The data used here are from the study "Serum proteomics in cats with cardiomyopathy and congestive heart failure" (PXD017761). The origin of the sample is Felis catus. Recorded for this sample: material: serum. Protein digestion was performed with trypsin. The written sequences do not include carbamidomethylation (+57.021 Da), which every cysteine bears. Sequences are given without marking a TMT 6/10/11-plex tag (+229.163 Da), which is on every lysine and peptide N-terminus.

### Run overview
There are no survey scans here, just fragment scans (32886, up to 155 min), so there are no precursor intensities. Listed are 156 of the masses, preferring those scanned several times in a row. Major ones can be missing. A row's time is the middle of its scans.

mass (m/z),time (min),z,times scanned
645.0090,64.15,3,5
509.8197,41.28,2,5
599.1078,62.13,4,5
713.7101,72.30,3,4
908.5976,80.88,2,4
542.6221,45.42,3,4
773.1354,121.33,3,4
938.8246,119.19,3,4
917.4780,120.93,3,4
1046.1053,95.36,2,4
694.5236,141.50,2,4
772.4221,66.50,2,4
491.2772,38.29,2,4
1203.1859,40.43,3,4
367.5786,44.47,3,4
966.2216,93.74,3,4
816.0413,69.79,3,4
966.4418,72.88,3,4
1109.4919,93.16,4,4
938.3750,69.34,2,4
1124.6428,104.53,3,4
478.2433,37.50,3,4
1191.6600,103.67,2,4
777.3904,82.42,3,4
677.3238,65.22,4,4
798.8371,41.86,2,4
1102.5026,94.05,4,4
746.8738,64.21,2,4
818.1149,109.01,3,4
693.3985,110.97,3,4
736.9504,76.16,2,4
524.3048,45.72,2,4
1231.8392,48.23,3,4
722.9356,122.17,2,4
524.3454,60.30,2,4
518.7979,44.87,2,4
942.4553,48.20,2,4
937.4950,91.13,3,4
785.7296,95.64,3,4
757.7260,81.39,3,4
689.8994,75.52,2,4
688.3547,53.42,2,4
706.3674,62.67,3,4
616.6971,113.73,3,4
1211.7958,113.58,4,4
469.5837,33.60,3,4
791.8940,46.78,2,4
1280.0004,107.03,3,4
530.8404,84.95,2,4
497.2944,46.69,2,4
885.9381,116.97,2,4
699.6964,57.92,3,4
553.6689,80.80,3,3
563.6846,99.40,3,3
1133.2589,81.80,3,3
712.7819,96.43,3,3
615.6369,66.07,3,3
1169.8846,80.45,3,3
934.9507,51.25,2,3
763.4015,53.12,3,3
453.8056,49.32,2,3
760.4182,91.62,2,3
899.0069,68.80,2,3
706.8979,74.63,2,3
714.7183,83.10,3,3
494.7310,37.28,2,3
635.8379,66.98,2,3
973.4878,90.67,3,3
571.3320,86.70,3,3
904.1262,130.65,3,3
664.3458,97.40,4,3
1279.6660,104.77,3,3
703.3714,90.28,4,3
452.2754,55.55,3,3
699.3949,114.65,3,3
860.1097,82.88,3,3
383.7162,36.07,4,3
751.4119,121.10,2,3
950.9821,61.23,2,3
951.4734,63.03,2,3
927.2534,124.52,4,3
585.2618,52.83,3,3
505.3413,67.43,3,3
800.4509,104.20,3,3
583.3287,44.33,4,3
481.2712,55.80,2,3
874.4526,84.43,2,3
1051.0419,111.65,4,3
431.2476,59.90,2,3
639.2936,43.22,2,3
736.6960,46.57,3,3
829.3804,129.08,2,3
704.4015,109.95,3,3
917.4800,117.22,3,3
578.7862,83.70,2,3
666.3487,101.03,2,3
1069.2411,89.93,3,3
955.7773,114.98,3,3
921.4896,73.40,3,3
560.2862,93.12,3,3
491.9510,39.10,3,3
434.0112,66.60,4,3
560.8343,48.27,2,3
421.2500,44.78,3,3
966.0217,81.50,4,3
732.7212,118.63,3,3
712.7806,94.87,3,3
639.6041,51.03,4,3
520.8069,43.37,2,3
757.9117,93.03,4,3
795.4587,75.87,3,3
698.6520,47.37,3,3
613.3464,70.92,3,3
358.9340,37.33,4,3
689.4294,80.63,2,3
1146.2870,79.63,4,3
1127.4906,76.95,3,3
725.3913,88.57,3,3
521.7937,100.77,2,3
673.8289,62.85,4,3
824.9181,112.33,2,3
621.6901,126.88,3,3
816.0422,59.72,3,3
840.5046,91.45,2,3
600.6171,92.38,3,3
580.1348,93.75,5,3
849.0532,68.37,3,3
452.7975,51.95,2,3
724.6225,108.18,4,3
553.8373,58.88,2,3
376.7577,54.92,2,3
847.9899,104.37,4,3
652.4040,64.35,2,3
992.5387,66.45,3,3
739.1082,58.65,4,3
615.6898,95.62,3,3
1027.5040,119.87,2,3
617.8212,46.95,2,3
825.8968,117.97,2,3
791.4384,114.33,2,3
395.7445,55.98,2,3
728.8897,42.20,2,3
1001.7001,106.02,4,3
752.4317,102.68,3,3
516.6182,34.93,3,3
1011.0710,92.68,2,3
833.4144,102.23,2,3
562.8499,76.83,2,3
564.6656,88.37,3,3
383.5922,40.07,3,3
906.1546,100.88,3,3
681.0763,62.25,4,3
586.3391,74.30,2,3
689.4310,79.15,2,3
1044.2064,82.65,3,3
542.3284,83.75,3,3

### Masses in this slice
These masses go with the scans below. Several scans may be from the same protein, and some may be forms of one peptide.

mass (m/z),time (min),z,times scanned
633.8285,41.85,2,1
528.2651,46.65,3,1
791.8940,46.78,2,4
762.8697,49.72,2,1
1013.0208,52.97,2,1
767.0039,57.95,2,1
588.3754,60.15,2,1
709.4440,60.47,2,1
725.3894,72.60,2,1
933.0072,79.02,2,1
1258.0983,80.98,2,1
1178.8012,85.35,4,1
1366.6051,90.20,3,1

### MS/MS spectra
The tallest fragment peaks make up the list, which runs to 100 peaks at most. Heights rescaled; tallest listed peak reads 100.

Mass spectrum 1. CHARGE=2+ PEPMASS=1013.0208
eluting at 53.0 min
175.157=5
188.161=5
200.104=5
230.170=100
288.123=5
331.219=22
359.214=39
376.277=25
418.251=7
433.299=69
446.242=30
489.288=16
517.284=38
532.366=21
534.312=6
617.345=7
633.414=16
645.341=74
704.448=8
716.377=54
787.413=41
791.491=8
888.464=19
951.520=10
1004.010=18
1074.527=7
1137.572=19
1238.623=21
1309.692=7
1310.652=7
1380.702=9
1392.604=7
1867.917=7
Candidate sequences:
  ESAQAATGECSATVGK, probability 99%
Interpreted peaks: 376.277 [y1+], 433.299 [y2+], 532.366 [y3+], 633.414 [y4+], 704.448 [y5+], 791.491 [y6+], 951.520 [y7+], 1137.572 [y9+], 1238.623 [y10+], 1380.702 [y12+], 359.214 [b1+], 446.242 [b2+], 517.284 [b3+], 645.341 [b4+], 716.377 [b5+], 787.413 [b6+], 888.464 [b7+], 1074.527 [b9+], 331.219 [a1+], 418.251 [a2+], 489.288 [a3+], 617.345 [a4+], 1004.010 [parent-H2O++], 200.104 [int(AQ)], 230.170 [cleaved tag]

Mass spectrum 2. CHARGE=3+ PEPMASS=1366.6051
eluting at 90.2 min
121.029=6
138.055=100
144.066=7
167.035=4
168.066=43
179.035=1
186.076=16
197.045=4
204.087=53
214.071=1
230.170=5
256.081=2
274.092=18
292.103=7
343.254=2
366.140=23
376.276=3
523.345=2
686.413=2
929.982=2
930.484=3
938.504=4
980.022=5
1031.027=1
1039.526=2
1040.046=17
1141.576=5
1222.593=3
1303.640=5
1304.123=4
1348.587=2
Candidate sequences:
  LNAENNGTFYFK plus an N-glycan near 2222 Da; its composition is open, probability 90%
Interpreted peaks: 376.276 [y1+], 523.345 [y2+], 686.413 [y3+], 343.254 [b1+], 138.055 [HexNAc fragment oxonium], 144.066 [HexNAc fragment oxonium], 168.066 [HexNAc-2H2O oxonium], 186.076 [HexNAc-H2O oxonium], 204.087 [HexNAc oxonium], 274.092 [NeuAc-H2O oxonium], 292.103 [NeuAc oxonium], 366.140 [HexHexNAc oxonium], 938.504 [Y0++], 1040.046 [Y1++], 1141.576 [Y2++], 1222.593 [Y3++], 1303.640 [Y4++], 230.170 [cleaved tag]

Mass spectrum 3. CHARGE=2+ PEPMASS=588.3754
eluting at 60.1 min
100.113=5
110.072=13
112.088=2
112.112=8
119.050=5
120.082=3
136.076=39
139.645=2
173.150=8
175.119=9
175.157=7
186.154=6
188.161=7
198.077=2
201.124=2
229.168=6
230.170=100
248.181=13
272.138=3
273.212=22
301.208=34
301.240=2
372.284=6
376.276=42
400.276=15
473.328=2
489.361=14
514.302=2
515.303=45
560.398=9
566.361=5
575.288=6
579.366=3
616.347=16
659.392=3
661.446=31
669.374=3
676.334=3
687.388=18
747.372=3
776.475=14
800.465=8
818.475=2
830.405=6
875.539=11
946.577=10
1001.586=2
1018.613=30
Candidate sequences:
  AVDTALK, probability 99%
Interpreted peaks: 376.276 [y1+], 489.361 [y2+], 560.398 [y3+], 661.446 [y4+], 776.475 [y5+], 875.539 [y6+], 301.208 [b1+], 400.276 [b2+], 515.303 [b3+], 616.347 [b4+], 687.388 [b5+], 800.465 [b6+], 669.374 [b5-H2O+], 273.212 [a1+], 372.284 [a2+], 659.392 [a5+], 579.366 [parent-H2O++], 230.170 [cleaved tag]

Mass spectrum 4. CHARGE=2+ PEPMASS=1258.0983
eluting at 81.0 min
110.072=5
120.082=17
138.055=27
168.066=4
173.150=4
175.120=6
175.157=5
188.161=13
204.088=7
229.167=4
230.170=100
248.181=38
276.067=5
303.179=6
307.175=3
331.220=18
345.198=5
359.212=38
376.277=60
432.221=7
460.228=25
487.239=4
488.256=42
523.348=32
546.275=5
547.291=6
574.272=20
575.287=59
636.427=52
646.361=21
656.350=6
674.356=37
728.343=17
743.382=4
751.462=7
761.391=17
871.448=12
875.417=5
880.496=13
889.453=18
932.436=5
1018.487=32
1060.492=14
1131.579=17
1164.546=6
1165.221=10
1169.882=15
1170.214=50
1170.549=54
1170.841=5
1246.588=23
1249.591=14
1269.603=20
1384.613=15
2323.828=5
Candidate sequences:
  EESVSQEIDCNDEDLFK, probability 99%
Interpreted peaks: 376.277 [y1+], 523.348 [y2+], 636.427 [y3+], 751.462 [y4+], 880.496 [y5+], 1269.603 [y8+], 1384.613 [y9+], 359.212 [b1+], 488.256 [b2+], 575.287 [b3+], 674.356 [b4+], 761.391 [b5+], 889.453 [b6+], 1018.487 [b7+], 1131.579 [b8+], 1246.588 [b9+], 656.350 [b4-H2O+], 743.382 [b5-H2O+], 871.448 [b6-H2O+], 331.220 [a1+], 547.291 [a3+], 646.361 [a4+], 1249.591 [parent-NH3++], 276.067 [int(DC)], 120.082 [immonium F], 230.170 [cleaved tag]

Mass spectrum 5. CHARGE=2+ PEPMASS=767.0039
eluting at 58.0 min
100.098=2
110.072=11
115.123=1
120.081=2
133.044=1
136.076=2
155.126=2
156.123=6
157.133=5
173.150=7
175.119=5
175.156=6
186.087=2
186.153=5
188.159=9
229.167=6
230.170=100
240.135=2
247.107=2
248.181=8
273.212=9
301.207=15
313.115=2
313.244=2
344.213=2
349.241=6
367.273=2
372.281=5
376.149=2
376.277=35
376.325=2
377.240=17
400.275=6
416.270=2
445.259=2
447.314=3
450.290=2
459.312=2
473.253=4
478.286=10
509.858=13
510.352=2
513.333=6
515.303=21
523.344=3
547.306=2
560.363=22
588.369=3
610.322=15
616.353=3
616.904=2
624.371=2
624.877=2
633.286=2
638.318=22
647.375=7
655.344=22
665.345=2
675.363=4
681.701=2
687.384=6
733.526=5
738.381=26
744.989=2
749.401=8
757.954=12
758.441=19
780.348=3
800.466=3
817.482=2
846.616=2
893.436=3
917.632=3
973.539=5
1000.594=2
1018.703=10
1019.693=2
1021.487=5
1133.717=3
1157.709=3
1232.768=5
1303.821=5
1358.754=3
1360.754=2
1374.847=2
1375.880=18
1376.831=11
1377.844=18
Relative to scan 3, the neutral mass is about 357.26 Da heavier. The peaks in common include that scan's b1+, b2+, b3+, b4+, b5+, b6+ and y1+. Moved by the same mass: that scan's y2+ to 846.616 (y3+ here), y4+ to 1018.703 (y5+ here), y5+ to 1133.717 (y6+ here).
Candidate sequences:
  AVDTALKK, probability 99%
Interpreted peaks: 376.277 [y1+], 733.526 [y2+], 846.616 [y3+], 1018.703 [y5+], 509.858 [y5++], 1133.717 [y6+], 616.904 [y7++], 301.207 [b1+], 400.275 [b2+], 515.303 [b3+], 616.353 [b4+], 687.384 [b5+], 800.466 [b6+], 1157.709 [b7+], 273.212 [a1+], 372.281 [a2+], 230.170 [cleaved tag]

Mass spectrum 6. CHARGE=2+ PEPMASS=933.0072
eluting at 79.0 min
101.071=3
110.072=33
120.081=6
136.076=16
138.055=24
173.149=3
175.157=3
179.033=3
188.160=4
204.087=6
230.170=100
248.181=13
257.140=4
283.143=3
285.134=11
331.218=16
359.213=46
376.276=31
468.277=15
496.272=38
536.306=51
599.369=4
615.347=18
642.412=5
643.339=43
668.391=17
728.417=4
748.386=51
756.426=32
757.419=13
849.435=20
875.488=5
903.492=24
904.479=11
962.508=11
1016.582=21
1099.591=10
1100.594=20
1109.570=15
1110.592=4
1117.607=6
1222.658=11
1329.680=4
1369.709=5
Candidate sequences:
  EHFLFLTPDCK, probability 99%
Interpreted peaks: 376.276 [y1+], 536.306 [y2+], 748.386 [y4+], 849.435 [y5+], 962.508 [y6+], 1109.570 [y7+], 1222.658 [y8+], 359.213 [b1+], 496.272 [b2+], 643.339 [b3+], 756.426 [b4+], 903.492 [b5+], 1016.582 [b6+], 1117.607 [b7+], 331.218 [a1+], 468.277 [a2+], 615.347 [a3+], 257.140 [int(HF-CO)], 285.134 [int(HF)], 110.072 [immonium H], 120.081 [immonium F], 230.170 [cleaved tag]

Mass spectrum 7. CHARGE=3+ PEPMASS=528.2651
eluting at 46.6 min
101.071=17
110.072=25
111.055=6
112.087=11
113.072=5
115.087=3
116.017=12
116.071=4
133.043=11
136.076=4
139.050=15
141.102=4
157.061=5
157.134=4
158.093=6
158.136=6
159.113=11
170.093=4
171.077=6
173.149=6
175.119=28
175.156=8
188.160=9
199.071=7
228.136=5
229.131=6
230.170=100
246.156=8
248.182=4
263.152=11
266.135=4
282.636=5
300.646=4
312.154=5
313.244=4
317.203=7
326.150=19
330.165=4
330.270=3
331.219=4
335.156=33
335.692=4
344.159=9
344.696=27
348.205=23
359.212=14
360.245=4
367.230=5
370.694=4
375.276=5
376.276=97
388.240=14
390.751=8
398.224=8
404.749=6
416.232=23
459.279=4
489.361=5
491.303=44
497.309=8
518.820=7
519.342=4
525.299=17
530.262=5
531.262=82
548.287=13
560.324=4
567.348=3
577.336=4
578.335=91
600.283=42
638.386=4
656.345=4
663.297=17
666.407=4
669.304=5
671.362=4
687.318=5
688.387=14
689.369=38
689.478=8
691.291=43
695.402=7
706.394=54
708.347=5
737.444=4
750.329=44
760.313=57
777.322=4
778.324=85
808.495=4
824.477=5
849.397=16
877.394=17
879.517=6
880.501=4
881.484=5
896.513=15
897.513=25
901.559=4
Candidate sequences:
  EGDCSVQSDK, probability 99%
Interpreted peaks: 376.276 [y1+], 491.303 [y2+], 246.156 [y2++], 578.335 [y3+], 706.394 [y4+], 359.212 [b1+], 416.232 [b2+], 531.262 [b3+], 691.291 [b4+], 778.324 [b5+], 877.394 [b6+], 560.324 [y3-H2O+], 688.387 [y4-H2O+], 689.369 [y4-NH3+], 344.696 [y4-H2O++], 398.224 [b2-H2O+], 760.313 [b5-H2O+], 331.219 [a1+], 388.240 [a2+], 663.297 [a4+], 750.329 [a5+], 849.397 [a6+], 228.136 [int(VQ)], 101.071 [immonium Q], 133.043 [immonium C(cam)], 230.170 [cleaved tag]

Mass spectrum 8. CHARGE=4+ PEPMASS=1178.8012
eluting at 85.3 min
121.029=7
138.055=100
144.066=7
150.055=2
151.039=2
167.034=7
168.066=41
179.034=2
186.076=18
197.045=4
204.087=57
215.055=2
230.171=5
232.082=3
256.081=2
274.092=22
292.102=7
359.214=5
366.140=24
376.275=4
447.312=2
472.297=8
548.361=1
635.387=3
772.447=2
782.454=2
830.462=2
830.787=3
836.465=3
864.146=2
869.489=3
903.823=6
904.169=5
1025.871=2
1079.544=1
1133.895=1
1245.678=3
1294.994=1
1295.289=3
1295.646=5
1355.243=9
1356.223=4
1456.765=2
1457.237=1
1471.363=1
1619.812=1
Candidate sequences:
  EIPVNSPELEVALN(+2204.77)HSTAK at M+1, probability 90%
Interpreted peaks: 376.275 [y1+], 447.312 [y2+], 548.361 [y3+], 635.387 [y4+], 772.447 [y5+], 359.214 [b1+], 472.297 [b2+], 782.454 [b5+], 869.489 [b6+], 138.055 [HexNAc fragment oxonium], 144.066 [HexNAc fragment oxonium], 168.066 [HexNAc-2H2O oxonium], 186.076 [HexNAc-H2O oxonium], 204.087 [HexNAc oxonium], 274.092 [NeuAc-H2O oxonium], 292.102 [NeuAc oxonium], 366.140 [HexHexNAc oxonium], 903.823 [Y1+++], 1079.544 [Y4+++], 1355.243 [Y1++], 1456.765 [Y2++], 230.171 [cleaved tag]

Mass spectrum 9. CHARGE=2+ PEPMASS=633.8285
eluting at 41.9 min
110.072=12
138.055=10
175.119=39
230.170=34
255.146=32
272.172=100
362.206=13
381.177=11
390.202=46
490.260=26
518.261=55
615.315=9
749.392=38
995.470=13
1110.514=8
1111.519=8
Candidate sequences:
  CQPPPGEPR, probability 99%
Interpreted peaks: 175.119 [y1+], 272.172 [y2+], 749.392 [y7+], 390.202 [b1+], 518.261 [b2+], 615.315 [b3+], 995.470 [b7+], 255.146 [y2-NH3+], 362.206 [a1+], 490.260 [a2+], 381.177 [int(PPGE)], 230.170 [cleaved tag]

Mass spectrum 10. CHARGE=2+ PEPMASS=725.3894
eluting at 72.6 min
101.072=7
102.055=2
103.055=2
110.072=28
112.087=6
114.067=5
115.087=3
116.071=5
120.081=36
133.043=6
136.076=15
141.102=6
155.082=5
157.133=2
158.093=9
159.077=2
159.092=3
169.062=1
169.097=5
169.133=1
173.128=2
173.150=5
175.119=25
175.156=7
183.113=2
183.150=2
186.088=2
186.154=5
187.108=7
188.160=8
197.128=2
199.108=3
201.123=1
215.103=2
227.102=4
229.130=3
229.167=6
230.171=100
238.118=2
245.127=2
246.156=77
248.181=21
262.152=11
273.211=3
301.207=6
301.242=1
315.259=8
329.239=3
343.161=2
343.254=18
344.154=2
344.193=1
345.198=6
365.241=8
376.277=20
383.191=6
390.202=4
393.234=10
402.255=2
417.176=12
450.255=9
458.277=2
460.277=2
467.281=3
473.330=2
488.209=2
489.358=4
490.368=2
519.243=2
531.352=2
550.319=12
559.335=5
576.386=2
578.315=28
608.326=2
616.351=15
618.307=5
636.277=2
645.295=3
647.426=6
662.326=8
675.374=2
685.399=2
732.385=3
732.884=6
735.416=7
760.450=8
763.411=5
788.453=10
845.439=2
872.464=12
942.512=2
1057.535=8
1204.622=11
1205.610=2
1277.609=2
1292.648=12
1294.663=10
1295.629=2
Candidate sequences:
  YGQPLPGFDAR, probability 99%
Interpreted peaks: 175.119 [y1+], 246.156 [y2+], 662.326 [y6+], 872.464 [y8+], 1057.535 [y10+], 393.234 [b1+], 450.255 [b2+], 578.315 [b3+], 675.374 [b4+], 788.453 [b5+], 1204.622 [b9+], 158.093 [y1-NH3+], 229.130 [y2-NH3+], 344.154 [y3-NH3+], 645.295 [y6-NH3+], 365.241 [a1+], 550.319 [a3+], 417.176 [int(PGFD)], 101.072 [immonium Q], 112.087 [immonium R-NH3], 120.081 [immonium F], 136.076 [immonium Y], 230.171 [cleaved tag]

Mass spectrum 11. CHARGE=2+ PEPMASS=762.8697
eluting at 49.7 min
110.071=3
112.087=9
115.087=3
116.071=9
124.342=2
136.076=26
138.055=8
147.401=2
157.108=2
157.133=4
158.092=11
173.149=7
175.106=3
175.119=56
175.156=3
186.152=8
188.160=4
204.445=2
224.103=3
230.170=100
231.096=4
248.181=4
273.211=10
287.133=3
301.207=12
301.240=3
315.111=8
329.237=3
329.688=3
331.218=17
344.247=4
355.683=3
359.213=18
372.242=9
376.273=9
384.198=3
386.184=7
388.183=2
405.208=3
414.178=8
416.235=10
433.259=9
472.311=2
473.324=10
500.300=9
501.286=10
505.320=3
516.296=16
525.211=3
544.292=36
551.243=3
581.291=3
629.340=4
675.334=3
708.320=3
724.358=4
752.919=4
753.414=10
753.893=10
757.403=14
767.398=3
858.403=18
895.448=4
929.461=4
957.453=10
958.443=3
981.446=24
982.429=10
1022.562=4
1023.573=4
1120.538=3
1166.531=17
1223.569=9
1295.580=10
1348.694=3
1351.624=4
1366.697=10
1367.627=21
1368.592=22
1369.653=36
Candidate sequences:
  EGQPCGVYTER, probability 99%
Interpreted peaks: 175.119 [y1+], 405.208 [y3+], 724.358 [y6+], 981.446 [y8+], 1166.531 [y10+], 359.213 [b1+], 416.235 [b2+], 544.292 [b3+], 858.403 [b6+], 957.453 [b7+], 1120.538 [b8+], 157.108 [y1-H2O+], 158.092 [y1-NH3+], 287.133 [y2-NH3+], 388.183 [y3-NH3+], 551.243 [y4-NH3+], 331.218 [a1+], 516.296 [a3+], 315.111 [int(PCG)], 414.178 [int(PCGV)], 112.087 [immonium R-NH3], 136.076 [immonium Y], 230.170 [cleaved tag]

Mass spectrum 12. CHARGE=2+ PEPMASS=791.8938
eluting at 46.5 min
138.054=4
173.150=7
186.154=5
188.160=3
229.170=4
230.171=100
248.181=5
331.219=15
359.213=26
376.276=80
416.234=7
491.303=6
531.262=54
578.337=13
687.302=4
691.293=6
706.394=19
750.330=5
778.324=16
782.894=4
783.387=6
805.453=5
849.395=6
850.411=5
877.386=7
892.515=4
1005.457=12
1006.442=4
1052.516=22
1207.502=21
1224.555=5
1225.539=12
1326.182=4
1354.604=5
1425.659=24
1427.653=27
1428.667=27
The same neutral mass as scan 7, in a different charge state and at about the same time. Recurring here: that scan's b3+, b4+, b5+, b6+, y1+, y2+, y3+ and y4+.
Candidate sequences:
  EGDCSVQSDK, probability 99%
Interpreted peaks: 376.276 [y1+], 491.303 [y2+], 578.337 [y3+], 706.394 [y4+], 1052.516 [y7+], 359.213 [b1+], 416.234 [b2+], 531.262 [b3+], 691.293 [b4+], 778.324 [b5+], 877.386 [b6+], 1005.457 [b7+], 1207.502 [b9+], 331.219 [a1+], 750.330 [a5+], 849.395 [a6+], 782.894 [parent-H2O++], 783.387 [parent-NH3++], 230.171 [cleaved tag]

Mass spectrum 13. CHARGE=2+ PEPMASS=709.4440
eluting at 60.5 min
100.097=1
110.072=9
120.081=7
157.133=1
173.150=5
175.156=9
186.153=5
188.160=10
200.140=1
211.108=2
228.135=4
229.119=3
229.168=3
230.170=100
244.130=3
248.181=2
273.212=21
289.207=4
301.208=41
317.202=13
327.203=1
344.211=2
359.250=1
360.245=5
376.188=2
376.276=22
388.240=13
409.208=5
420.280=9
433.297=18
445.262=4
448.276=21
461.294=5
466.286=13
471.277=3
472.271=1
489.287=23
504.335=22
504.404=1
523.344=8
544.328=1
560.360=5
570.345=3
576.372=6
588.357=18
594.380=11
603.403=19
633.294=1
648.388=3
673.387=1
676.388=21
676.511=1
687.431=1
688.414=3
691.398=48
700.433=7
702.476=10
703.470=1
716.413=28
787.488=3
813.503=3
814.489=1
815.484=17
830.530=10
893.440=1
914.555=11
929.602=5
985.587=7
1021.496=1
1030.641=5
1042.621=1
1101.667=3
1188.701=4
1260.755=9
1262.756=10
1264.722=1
Candidate sequences:
  SATVQVVAGK, probability 99%
Interpreted peaks: 376.276 [y1+], 433.297 [y2+], 504.335 [y3+], 603.403 [y4+], 702.476 [y5+], 830.530 [y6+], 929.602 [y7+], 1030.641 [y8+], 317.202 [b1+], 388.240 [b2+], 489.287 [b3+], 588.357 [b4+], 716.413 [b5+], 815.484 [b6+], 914.555 [b7+], 985.587 [b8+], 1042.621 [b9+], 359.250 [y1-NH3+], 813.503 [y6-NH3+], 471.277 [b3-H2O+], 570.345 [b4-H2O+], 289.207 [a1+], 360.245 [a2+], 461.294 [a3+], 560.360 [a4+], 787.488 [a6+], 700.433 [parent-H2O++], 228.135 [int(VAG)], 327.203 [int(VQV)], 230.170 [cleaved tag]

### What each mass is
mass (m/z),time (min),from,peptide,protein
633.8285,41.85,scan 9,CQPPPGEPR,IGFBP3
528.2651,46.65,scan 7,EGDCSVQSDK,KNG1
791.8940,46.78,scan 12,EGDCSVQSDK,KNG1
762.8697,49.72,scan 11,EGQPCGVYTER,IGFBP3
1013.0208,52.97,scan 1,ESAQAATGECSATVGK,KNG1
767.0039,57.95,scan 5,AVDTALKK,KNG1
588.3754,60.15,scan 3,AVDTALK,KNG1
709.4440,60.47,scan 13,SATVQVVAGK,KNG1
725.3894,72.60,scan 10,YGQPLPGFDAR,IGFBP3
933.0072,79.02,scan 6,EHFLFLTPDCK,KNG1
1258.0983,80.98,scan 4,EESVSQEIDCNDEDLFK,KNG1
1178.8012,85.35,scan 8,EIPVNSPELEVALN(+2204.77)HSTAK at M+1,KNG1
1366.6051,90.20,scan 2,LNAENNGTFYFK carrying about 2222 Da of N-glycan of unsettled composition,KNG1

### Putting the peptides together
- Scans 1, 2, 3, 4, 5, 6, 7, 8, 12 and 13: 9 peptides of Cystatin kininogen-type domain-containing protein (KNG1, A0ABI7ZF99). These scans cover residues 19-43, 80-89, 98-113, 209-219, 270-300 and 306-315 of its 427 residues.
- Scans 9, 10 and 11: 3 peptides of Insulin-like growth factor-binding protein 3 (IGFBP3, A0ABI7X3Y3). These scans cover residues 79-89, 96-104 and 270-280 of its 293 residues.